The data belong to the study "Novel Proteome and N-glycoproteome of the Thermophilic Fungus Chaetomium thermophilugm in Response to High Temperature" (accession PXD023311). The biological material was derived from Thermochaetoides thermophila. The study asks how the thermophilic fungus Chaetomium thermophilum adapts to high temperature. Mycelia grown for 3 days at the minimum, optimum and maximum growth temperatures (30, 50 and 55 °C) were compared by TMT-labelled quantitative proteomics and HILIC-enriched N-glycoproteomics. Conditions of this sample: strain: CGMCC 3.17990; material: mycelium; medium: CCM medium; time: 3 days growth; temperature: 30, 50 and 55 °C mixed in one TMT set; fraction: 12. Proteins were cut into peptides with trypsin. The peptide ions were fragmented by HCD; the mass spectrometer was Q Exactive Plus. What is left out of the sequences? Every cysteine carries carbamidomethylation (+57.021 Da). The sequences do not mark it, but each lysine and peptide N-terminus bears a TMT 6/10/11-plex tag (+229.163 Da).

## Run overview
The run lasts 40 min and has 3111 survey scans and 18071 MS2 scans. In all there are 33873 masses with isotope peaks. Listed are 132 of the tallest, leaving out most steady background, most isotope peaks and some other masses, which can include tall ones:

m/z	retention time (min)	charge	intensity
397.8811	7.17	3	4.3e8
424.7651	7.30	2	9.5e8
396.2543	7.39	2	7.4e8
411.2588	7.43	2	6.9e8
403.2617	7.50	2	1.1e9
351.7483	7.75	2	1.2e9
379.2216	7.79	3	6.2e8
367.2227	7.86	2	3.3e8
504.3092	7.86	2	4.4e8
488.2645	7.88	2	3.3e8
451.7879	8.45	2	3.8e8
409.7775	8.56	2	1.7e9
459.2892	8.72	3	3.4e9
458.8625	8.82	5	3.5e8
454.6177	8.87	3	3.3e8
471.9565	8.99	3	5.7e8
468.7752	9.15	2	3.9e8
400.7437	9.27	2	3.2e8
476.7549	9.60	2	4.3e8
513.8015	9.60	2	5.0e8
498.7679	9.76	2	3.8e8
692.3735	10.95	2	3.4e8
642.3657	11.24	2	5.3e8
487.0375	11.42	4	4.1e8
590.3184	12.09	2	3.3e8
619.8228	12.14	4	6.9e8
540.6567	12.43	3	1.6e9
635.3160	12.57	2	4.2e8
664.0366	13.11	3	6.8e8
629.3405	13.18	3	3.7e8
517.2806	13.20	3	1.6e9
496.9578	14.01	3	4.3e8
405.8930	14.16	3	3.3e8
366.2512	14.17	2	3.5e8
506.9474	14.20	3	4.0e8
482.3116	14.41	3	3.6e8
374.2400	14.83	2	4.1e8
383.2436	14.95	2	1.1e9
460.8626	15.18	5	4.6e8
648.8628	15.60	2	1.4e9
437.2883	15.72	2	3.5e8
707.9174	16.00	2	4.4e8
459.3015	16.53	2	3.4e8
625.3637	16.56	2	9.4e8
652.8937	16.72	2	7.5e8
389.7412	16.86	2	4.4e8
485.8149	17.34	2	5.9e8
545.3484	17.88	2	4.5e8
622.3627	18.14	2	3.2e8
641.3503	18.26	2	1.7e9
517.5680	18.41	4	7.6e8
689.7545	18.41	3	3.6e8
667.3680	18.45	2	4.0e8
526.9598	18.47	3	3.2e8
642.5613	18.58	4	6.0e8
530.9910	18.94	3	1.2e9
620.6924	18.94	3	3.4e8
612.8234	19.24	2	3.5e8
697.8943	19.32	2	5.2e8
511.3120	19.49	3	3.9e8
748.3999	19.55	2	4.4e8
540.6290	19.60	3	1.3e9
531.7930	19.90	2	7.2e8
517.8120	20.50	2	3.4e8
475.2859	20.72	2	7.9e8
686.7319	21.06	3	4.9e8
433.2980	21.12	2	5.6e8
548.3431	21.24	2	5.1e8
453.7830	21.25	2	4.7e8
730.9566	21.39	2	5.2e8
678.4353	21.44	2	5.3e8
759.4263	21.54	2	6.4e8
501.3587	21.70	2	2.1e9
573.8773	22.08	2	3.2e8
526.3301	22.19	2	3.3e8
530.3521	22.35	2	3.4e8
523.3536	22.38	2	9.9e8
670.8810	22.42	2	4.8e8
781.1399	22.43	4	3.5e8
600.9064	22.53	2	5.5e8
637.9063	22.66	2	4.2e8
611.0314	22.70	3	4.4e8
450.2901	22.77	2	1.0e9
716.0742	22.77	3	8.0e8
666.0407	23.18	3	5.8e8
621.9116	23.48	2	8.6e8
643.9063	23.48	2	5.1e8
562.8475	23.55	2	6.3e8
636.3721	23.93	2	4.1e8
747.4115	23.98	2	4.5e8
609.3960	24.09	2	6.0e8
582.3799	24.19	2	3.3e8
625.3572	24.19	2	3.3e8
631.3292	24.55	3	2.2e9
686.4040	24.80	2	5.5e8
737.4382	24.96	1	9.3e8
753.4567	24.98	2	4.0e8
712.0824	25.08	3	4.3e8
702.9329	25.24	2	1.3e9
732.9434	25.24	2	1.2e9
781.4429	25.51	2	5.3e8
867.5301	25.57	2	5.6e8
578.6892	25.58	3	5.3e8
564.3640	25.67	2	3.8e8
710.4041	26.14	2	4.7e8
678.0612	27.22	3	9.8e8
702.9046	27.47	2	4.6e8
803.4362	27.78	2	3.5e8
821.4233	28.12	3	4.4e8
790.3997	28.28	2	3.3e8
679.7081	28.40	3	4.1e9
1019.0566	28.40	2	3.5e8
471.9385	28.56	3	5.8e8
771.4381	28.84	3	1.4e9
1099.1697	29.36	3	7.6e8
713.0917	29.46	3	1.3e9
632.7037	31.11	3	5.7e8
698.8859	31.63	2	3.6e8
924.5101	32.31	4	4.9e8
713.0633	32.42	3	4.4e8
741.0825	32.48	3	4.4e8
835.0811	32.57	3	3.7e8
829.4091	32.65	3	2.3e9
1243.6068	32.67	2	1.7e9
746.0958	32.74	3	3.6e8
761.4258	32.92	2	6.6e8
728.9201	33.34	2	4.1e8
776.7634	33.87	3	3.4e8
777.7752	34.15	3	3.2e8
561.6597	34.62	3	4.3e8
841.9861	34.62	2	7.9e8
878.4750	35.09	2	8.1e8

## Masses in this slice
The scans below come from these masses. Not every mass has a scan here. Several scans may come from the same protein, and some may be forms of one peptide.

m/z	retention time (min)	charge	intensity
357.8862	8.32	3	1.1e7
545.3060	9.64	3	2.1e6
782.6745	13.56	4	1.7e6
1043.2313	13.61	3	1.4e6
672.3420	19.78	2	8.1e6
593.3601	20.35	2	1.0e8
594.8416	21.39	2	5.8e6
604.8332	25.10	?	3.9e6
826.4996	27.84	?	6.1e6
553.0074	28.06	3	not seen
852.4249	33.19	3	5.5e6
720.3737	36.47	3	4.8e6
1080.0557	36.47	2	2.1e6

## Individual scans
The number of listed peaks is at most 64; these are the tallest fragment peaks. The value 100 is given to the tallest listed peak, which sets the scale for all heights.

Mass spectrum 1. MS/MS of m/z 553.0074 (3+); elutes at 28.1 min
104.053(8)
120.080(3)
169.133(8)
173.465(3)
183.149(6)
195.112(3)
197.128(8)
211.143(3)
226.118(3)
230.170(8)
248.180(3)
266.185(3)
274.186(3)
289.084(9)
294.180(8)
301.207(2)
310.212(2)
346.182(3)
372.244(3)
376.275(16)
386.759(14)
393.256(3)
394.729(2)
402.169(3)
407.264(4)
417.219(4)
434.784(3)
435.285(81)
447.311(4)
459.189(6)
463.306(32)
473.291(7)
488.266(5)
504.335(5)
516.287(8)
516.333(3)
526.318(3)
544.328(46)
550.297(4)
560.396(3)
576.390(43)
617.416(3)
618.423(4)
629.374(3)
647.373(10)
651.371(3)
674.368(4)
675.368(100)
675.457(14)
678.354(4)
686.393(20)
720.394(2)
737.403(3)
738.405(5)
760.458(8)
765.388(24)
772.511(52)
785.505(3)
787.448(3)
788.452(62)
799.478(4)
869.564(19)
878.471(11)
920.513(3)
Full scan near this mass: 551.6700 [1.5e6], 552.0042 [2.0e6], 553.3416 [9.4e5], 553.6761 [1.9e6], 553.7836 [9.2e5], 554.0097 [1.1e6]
Ions assigned:
m/z 376.275: y1
m/z 463.306: y2
m/z 576.390: y3
m/z 675.457: y4
m/z 772.511: y5
m/z 386.759: y5^2
m/z 869.564: y6
m/z 435.285: y6^2
m/z 301.207: b1
m/z 372.244: b2
m/z 473.291: b3
m/z 544.328: b4
m/z 675.368: b5
m/z 788.452: b6
m/z 526.318: b4-18
m/z 516.333: a4
m/z 647.373: a5
m/z 760.458: a6
m/z 169.133: int(PV-28)
m/z 183.149: int(LP-28)
m/z 195.112: int(PP)
m/z 197.128: int(PV)
m/z 211.143: int(LP)
m/z 294.180: int(PPV)
m/z 310.212: int(PVL)
m/z 407.264: int(LPPV)
m/z 417.219: int(TAML)
m/z 104.053: imm(M)
m/z 230.170: tag ion
Putative IDs:
* AATAMLPPVLSK - 99%

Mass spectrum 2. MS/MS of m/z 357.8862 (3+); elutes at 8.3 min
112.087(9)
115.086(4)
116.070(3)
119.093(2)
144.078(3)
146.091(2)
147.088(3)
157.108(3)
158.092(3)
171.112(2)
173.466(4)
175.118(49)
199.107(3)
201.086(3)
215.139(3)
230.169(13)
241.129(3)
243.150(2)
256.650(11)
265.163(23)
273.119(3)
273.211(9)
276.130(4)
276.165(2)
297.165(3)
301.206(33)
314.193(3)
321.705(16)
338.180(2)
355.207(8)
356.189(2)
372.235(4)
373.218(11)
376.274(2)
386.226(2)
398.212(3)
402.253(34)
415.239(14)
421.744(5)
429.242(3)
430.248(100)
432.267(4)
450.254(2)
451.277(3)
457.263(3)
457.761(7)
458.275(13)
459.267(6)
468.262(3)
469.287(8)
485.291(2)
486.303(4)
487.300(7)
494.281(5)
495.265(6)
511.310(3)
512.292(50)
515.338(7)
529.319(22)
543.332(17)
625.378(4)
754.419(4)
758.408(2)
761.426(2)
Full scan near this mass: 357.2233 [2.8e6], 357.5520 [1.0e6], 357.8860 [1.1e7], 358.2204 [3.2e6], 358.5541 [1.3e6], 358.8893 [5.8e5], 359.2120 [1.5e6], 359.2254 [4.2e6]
Ions assigned:
m/z 175.118: y1
m/z 432.267: y3
m/z 529.319: y4
m/z 265.163: y4^2
m/z 321.705: y5^2
m/z 386.226: y6^2
m/z 301.206: b1
m/z 430.248: b2
m/z 543.332: b3
m/z 157.108: y1-18
m/z 158.092: y1-17
m/z 314.193: y2-17
m/z 415.239: y3-17
m/z 511.310: y4-18
m/z 512.292: y4-17
m/z 256.650: y4-17^2
m/z 625.378: y5-17
m/z 754.419: y6-17
m/z 273.211: a1
m/z 402.253: a2
m/z 515.338: a3
m/z 171.112: int(PT-28)
m/z 199.107: int(PT)
m/z 355.207: int(PTR)
m/z 112.087: imm(R-17)
m/z 230.169: tag ion
Putative IDs:
* AEIPTRR - 99%

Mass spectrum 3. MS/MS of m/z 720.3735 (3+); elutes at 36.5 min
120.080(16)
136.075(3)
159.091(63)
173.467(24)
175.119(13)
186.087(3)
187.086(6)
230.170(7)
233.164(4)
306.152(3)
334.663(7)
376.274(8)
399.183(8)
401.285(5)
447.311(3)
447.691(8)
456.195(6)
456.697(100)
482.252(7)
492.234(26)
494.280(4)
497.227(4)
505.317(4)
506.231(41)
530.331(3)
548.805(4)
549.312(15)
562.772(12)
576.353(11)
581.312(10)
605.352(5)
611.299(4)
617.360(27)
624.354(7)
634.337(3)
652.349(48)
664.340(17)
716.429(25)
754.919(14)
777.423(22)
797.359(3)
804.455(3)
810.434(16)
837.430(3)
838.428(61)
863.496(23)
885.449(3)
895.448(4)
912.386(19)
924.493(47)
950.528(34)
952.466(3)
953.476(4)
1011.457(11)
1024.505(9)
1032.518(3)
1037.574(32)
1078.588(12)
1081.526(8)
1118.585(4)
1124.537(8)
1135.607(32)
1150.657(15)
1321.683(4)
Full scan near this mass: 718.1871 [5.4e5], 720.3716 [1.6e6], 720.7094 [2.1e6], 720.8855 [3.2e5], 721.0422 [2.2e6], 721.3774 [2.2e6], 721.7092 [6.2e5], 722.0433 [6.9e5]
Ions assigned:
m/z 175.119: y1
m/z 401.285: y3
m/z 530.331: y4
m/z 617.360: y5
m/z 716.429: y6
m/z 863.496: y7
m/z 950.528: y8
m/z 1078.588: y9
m/z 1135.607: y10
m/z 1321.683: y11
m/z 494.280: b2
m/z 581.312: b3
m/z 652.349: b4
m/z 838.428: b5
m/z 1024.505: b6
m/z 1081.526: b7
m/z 1118.585: y10-17
m/z 634.337: b4-18
m/z 624.354: a4
m/z 810.434: a5
m/z 186.087: int(GQ)
m/z 120.080: imm(F)
m/z 136.075: imm(Y)
m/z 159.091: imm(W)
m/z 230.170: tag ion
Putative IDs:
* YTSAWWGQSFVSELLR - 99%

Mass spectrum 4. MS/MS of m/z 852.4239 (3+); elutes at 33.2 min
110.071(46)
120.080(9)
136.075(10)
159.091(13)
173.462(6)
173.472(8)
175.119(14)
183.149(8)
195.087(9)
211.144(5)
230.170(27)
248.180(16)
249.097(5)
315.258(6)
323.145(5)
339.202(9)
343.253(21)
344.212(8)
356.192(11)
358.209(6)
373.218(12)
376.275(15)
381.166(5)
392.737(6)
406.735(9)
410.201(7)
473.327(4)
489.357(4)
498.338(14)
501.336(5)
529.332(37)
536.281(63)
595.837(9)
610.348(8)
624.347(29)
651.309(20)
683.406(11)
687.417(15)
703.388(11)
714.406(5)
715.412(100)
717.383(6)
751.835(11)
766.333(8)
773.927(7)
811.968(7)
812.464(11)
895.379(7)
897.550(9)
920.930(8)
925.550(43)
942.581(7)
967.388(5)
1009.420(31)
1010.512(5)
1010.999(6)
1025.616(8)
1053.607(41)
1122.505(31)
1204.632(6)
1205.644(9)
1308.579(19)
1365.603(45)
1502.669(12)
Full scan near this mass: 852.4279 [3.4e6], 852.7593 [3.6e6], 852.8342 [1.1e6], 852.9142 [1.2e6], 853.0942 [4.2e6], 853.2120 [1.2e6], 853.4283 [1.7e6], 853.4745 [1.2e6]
Ions assigned:
m/z 175.119: y1
m/z 373.218: y3
m/z 536.281: y4
m/z 651.309: y5
m/z 766.333: y6
m/z 895.379: y7
m/z 1009.420: y8
m/z 1122.505: y9
m/z 1308.579: y10
m/z 1365.603: y11
m/z 1502.669: y12
m/z 751.835: y12^2
m/z 920.930: y15^2
m/z 343.253: b1
m/z 529.332: b2
m/z 715.412: b3
m/z 812.464: b4
m/z 925.550: b5
m/z 1053.607: b6
m/z 595.837: b7^2
m/z 624.347: b8^2
m/z 717.383: b9^2
m/z 773.927: b10^2
m/z 356.192: y3-17
m/z 315.258: a1
m/z 501.336: a2
m/z 687.417: a3
m/z 897.550: a5
m/z 1025.616: a6
m/z 183.149: int(PI-28)
m/z 195.087: int(HG)
m/z 211.144: int(PI)
m/z 323.145: int(QHG)
m/z 339.202: int(PIQ)
m/z 381.166: int(HGW)
m/z 110.071: imm(H)
m/z 136.075: imm(Y)
m/z 159.091: imm(W)
m/z 230.170: tag ion
Putative IDs:
* LWWPIQHGWLNEDDYPTR - 99%

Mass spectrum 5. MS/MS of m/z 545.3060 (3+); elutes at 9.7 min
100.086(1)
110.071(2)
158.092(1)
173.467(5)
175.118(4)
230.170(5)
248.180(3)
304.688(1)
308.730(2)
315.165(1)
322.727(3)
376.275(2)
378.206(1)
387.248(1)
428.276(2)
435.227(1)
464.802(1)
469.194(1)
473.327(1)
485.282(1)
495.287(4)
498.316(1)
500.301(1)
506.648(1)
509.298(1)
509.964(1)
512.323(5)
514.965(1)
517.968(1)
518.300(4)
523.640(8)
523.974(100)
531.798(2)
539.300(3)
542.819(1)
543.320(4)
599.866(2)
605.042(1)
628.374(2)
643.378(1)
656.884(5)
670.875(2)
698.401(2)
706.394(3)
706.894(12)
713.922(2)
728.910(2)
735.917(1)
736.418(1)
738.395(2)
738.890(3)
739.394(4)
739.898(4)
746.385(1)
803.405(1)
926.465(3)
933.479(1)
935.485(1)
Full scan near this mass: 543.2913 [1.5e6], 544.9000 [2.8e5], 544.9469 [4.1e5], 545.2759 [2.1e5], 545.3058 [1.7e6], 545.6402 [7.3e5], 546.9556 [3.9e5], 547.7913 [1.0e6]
Ions assigned:
m/z 175.118: y1
m/z 322.727: b2^2
m/z 428.276: b4^2
m/z 543.320: b6^2
m/z 599.866: b7^2
m/z 628.374: b8^2
m/z 656.884: b9^2
m/z 158.092: y1-17
m/z 485.282: y5-64
m/z 926.465: y9-64
m/z 523.974: parent-64^3
m/z 539.300: parent-18^3
m/z 230.170: tag ion
Putative IDs:
* GKPNTELGGM[Oxidation]R - 90%

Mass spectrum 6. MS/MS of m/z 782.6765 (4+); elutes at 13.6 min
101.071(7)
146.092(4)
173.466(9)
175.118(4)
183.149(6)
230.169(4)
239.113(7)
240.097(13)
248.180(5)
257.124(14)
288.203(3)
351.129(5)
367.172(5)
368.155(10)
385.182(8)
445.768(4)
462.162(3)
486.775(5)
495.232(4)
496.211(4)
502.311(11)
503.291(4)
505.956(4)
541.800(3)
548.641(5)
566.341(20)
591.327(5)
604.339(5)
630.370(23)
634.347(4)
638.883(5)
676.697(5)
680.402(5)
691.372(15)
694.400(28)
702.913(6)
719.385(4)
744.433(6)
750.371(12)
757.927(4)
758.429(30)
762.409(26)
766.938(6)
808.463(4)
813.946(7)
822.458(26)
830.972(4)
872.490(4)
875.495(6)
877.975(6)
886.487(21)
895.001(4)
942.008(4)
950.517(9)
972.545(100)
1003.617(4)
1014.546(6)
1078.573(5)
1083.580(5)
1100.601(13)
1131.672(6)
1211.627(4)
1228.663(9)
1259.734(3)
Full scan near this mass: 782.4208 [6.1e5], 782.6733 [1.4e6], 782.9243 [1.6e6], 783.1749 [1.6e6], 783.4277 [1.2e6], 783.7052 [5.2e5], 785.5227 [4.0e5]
Ions assigned:
m/z 175.118: y1
m/z 288.203: y2
m/z 503.291: y5
m/z 604.339: y6
m/z 691.372: y7
m/z 762.409: y8
m/z 875.495: y9
m/z 972.545: y10
m/z 486.775: y10^2
m/z 1100.601: y11
m/z 1228.663: y12
m/z 445.768: b4^2
m/z 1003.617: b5
m/z 502.311: b5^2
m/z 1131.672: b6
m/z 566.341: b6^2
m/z 1259.734: b7
m/z 630.370: b7^2
m/z 694.400: b8^2
m/z 758.429: b9^2
m/z 822.458: b10^2
m/z 886.487: b11^2
m/z 950.517: b12^2
m/z 1014.546: b13^2
m/z 1078.573: b14^2
m/z 1083.580: y11-17
m/z 541.800: y11-18^2
m/z 1211.627: y12-17
m/z 813.946: b10-17^2
m/z 877.975: b11-17^2
m/z 942.008: b12-17^2
m/z 257.124: int(QQ)
m/z 385.182: int(QQQ)
m/z 101.071: imm(Q)
m/z 230.169: tag ion
Putative IDs:
* KDSTIQQQQQQQQQPIASTAGSIR - 99%

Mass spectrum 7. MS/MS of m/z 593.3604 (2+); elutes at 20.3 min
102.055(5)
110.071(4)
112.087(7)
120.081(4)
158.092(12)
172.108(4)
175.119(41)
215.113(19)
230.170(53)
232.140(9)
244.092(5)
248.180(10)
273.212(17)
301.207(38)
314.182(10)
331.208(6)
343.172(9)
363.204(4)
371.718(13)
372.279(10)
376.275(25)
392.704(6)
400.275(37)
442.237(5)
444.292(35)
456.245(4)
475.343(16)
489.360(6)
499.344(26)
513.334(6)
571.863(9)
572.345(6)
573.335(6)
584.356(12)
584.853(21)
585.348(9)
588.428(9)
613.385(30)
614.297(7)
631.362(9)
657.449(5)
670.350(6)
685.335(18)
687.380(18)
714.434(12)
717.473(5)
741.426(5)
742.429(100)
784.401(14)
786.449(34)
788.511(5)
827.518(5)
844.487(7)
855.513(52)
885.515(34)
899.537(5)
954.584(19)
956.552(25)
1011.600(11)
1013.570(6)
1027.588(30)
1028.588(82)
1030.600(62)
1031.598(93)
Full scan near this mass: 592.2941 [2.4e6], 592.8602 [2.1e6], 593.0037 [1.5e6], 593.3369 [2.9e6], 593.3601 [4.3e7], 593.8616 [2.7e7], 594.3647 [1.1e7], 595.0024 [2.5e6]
Ions assigned:
m/z 175.119: y1
m/z 232.140: y2
m/z 331.208: y3
m/z 444.292: y4
m/z 573.335: y5
m/z 687.380: y6
m/z 786.449: y7
m/z 885.515: y8
m/z 301.207: b1
m/z 400.275: b2
m/z 499.344: b3
m/z 613.385: b4
m/z 742.429: b5
m/z 855.513: b6
m/z 954.584: b7
m/z 1011.600: b8
m/z 158.092: y1-17
m/z 215.113: y2-17
m/z 314.182: y3-17
m/z 670.350: y6-17
m/z 273.212: a1
m/z 372.279: a2
m/z 714.434: a5
m/z 827.518: a6
m/z 584.356: parent-18^2
m/z 244.092: int(NE)
m/z 456.245: int(VNEL)
m/z 102.055: imm(E)
m/z 112.087: imm(R-17)
m/z 230.170: tag ion
Putative IDs:
* AVVNELVGR - 99%

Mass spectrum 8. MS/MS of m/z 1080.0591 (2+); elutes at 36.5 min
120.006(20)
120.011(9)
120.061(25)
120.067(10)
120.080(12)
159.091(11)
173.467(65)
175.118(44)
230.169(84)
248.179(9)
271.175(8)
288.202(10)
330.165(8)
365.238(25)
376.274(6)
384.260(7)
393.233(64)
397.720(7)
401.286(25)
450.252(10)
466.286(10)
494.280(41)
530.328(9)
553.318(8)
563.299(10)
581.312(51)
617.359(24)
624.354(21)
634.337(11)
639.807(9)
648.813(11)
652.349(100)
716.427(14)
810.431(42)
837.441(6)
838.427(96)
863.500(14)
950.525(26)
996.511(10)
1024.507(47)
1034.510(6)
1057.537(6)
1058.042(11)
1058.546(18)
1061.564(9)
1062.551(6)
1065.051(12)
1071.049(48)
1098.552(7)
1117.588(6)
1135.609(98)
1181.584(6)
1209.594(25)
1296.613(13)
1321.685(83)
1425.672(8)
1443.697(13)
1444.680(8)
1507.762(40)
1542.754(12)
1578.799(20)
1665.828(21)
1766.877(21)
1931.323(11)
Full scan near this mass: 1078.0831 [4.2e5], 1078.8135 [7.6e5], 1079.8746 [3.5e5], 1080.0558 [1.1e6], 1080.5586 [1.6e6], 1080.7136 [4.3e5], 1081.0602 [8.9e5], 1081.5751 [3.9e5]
Same neutral mass as scan 3, at another charge and at about the same time. The peaks in common include scan 3's y3, y4, y5, y6, y7, y8, y10 and y11.
Ions assigned:
m/z 175.118: y1
m/z 288.202: y2
m/z 401.286: y3
m/z 530.328: y4
m/z 617.359: y5
m/z 716.427: y6
m/z 863.500: y7
m/z 950.525: y8
m/z 1135.609: y10
m/z 1321.685: y11
m/z 1507.762: y12
m/z 1578.799: y13
m/z 1665.828: y14
m/z 1766.877: y15
m/z 393.233: b1
m/z 494.280: b2
m/z 581.312: b3
m/z 652.349: b4
m/z 838.427: b5
m/z 1024.507: b6
m/z 1209.594: b8
m/z 1296.613: b9
m/z 1443.697: b10
m/z 1542.754: b11
m/z 271.175: y2-17
m/z 384.260: y3-17
m/z 1061.564: y9-17
m/z 1117.588: y10-18
m/z 563.299: b3-18
m/z 634.337: b4-18
m/z 1425.672: b10-18
m/z 365.238: a1
m/z 466.286: a2
m/z 553.318: a3
m/z 624.354: a4
m/z 810.431: a5
m/z 996.511: a6
m/z 1181.584: a8
m/z 1071.049: parent-18^2
m/z 330.165: int(SEL)
m/z 120.080: imm(F)
m/z 159.091: imm(W)
m/z 230.169: tag ion
Putative IDs:
* YTSAWWGQSFVSELLR - 99%

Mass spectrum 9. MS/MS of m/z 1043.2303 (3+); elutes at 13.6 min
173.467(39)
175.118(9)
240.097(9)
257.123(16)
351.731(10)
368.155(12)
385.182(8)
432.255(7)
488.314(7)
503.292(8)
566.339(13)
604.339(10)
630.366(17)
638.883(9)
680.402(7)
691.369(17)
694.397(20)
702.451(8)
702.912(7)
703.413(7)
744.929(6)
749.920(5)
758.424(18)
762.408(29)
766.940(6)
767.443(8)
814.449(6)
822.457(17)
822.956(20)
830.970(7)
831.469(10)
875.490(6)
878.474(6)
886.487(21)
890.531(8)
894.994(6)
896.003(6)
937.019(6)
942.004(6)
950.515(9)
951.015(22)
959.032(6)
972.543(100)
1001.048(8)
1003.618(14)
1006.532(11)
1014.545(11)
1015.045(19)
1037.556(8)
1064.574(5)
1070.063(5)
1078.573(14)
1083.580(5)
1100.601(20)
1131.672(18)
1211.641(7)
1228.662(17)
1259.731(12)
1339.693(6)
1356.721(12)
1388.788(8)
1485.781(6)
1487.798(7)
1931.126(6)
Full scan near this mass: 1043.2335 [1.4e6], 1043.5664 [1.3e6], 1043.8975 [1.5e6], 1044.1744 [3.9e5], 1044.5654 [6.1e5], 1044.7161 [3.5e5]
Same neutral mass as scan 6, at another charge and at about the same time. Shared peaks include scan 6's y5, y6, y7, y8, y9, y10, y11 and y12.
Ions assigned:
m/z 175.118: y1
m/z 432.255: y4
m/z 503.292: y5
m/z 604.339: y6
m/z 691.369: y7
m/z 762.408: y8
m/z 875.490: y9
m/z 972.543: y10
m/z 1100.601: y11
m/z 1228.662: y12
m/z 1356.721: y13
m/z 702.451: b2
m/z 351.731: b2^2
m/z 890.531: b4
m/z 1003.618: b5
m/z 1131.672: b6
m/z 566.339: b6^2
m/z 1259.731: b7
m/z 630.366: b7^2
m/z 694.397: b8^2
m/z 758.424: b9^2
m/z 822.457: b10^2
m/z 886.487: b11^2
m/z 950.515: b12^2
m/z 1014.545: b13^2
m/z 1078.573: b14^2
m/z 1083.580: y11-17
m/z 1211.641: y12-17
m/z 1339.693: y13-17
m/z 749.920: b9-17^2
m/z 942.004: b12-17^2
m/z 1070.063: b14-17^2
m/z 1037.556: parent-17^3
m/z 257.123: int(QQ)
m/z 385.182: int(QQQ)
m/z 822.956: b10^2 isotope
m/z 1015.045: b13^2 isotope
Putative IDs:
* KDSTIQQQQQQQQQPIASTAGSIR - 99%

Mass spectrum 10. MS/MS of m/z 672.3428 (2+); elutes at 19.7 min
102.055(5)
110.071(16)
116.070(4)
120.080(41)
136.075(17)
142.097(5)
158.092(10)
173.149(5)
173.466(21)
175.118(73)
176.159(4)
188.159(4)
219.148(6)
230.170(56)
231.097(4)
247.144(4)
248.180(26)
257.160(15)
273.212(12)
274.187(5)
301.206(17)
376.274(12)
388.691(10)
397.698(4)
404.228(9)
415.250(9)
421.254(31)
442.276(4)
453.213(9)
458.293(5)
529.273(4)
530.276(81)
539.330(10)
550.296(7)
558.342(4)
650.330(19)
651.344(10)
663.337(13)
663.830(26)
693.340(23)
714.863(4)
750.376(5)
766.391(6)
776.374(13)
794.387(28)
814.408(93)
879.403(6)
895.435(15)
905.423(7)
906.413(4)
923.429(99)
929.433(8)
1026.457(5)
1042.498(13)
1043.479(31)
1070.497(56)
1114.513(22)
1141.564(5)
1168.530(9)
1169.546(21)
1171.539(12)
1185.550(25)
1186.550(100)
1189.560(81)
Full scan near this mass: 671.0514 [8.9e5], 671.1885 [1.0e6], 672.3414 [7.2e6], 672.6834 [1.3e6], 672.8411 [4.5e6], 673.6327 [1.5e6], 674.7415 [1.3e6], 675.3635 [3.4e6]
Ions assigned:
m/z 175.118: y1
m/z 274.187: y2
m/z 421.254: y3
m/z 550.296: y4
m/z 651.344: y5
m/z 814.408: y6
m/z 929.433: y7
m/z 1043.479: y8
m/z 301.206: b1
m/z 415.250: b2
m/z 530.276: b3
m/z 693.340: b4
m/z 794.387: b5
m/z 923.429: b6
m/z 1070.497: b7
m/z 158.092: y1-17
m/z 257.160: y2-17
m/z 404.228: y3-17
m/z 1026.457: y8-17
m/z 776.374: b5-18
m/z 905.423: b6-18
m/z 273.212: a1
m/z 766.391: a5
m/z 895.435: a6
m/z 1042.498: a7
m/z 663.337: parent-18^2
m/z 663.830: parent-17^2
m/z 219.148: int(FV-28)
m/z 231.097: int(TE)
m/z 247.144: int(FV)
m/z 102.055: imm(E)
m/z 120.080: imm(F)
m/z 136.075: imm(Y)
m/z 230.170: tag ion
Putative IDs:
* ANDYTEFVR - 99%

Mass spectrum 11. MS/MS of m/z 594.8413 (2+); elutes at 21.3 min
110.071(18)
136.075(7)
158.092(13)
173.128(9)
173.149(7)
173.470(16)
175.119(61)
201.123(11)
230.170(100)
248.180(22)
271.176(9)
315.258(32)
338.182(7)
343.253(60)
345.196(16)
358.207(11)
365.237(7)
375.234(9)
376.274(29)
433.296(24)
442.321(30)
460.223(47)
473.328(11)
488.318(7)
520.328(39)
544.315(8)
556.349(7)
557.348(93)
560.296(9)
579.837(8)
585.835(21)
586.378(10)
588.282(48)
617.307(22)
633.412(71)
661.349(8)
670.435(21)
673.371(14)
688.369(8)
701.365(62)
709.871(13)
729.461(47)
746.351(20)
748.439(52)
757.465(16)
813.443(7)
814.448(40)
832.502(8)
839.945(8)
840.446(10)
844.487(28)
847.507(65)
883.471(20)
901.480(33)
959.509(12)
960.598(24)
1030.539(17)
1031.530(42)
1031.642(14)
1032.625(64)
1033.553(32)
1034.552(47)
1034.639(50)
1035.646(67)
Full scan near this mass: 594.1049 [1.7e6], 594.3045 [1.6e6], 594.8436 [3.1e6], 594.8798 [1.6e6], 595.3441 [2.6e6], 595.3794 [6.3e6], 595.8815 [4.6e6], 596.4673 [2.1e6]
Ions assigned:
m/z 175.119: y1
m/z 375.234: y3
m/z 488.318: y4
m/z 729.461: y6
m/z 365.237: y6^2
m/z 844.487: y7
m/z 345.196: b1
m/z 460.223: b2
m/z 588.282: b3
m/z 701.365: b4
m/z 814.448: b5
m/z 901.480: b6
m/z 158.092: y1-17
m/z 271.176: y2-17
m/z 358.207: y3-17
m/z 883.471: b6-18
m/z 673.371: a4
m/z 585.835: parent-18^2
m/z 230.170: tag ion
Putative IDs:
* DDQILSLR - 99%
Likely co-fragmented peptide: LVDISGK (2+), giving y1 376.274, y2 433.296, b2 442.321, y3 520.328, b3 557.348, y4 633.412, b4 670.435, y5 748.439, b5 757.465, y6 847.507

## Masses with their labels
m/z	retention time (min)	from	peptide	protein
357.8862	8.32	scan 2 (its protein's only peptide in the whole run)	AEIPTRR	Peptidyl-tRNA hydrolase-like protein (G0S241) (rests on one peptide)
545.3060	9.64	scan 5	GKPNTELGGM[Oxidation]R	mRNA 3'-end-processing protein RNA14 (G0S2D8)
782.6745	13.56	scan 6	KDSTIQQQQQQQQQPIASTAGSIR	Uncharacterized protein (G0S8Z4)
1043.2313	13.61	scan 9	KDSTIQQQQQQQQQPIASTAGSIR	Uncharacterized protein (G0S8Z4)
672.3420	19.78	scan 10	ANDYTEFVR	mRNA 3'-end-processing protein RNA14 (G0S2D8)
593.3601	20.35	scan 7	AVVNELVGR	Trehalose-6-phosphate synthase (G0S308)
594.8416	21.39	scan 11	DDQILSLR	Putative actin-related protein (G0S519)
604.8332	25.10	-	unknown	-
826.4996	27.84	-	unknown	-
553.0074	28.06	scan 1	AATAMLPPVLSK	Uncharacterized protein (G0S8Z4)
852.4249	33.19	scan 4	LWWPIQHGWLNEDDYPTR	Putative actin-related protein (G0S519)
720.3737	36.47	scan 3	YTSAWWGQSFVSELLR	Trehalose-6-phosphate synthase (G0S308)
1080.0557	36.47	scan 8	YTSAWWGQSFVSELLR	Trehalose-6-phosphate synthase (G0S308)

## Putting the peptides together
- Scans 1, 6 and 9: 2 peptides of Uncharacterized protein (CTHT_0043980, G0S8Z4, Chaetomium thermophilum). These scans cover residues 95-118 and 649-660 of its 705 residues.
- Scans 3, 7 and 8: 2 peptides of Trehalose-6-phosphate synthase (CTHT_0019220, G0S308, Chaetomium thermophilum). These scans cover residues 337-345 and 462-477 of its 546 residues.
- Scans 4 and 11: 2 peptides of Putative actin-related protein (CTHT_0023770, G0S519, Chaetomium thermophilum). These scans cover residues 46-53 and 253-270 of its 747 residues.
- Scans 5 and 10: 2 peptides of mRNA 3'-end-processing protein RNA14 (CTHT_0016880, G0S2D8, Chaetomium thermophilum). These scans cover residues 628-638 and 871-879 of its 1112 residues.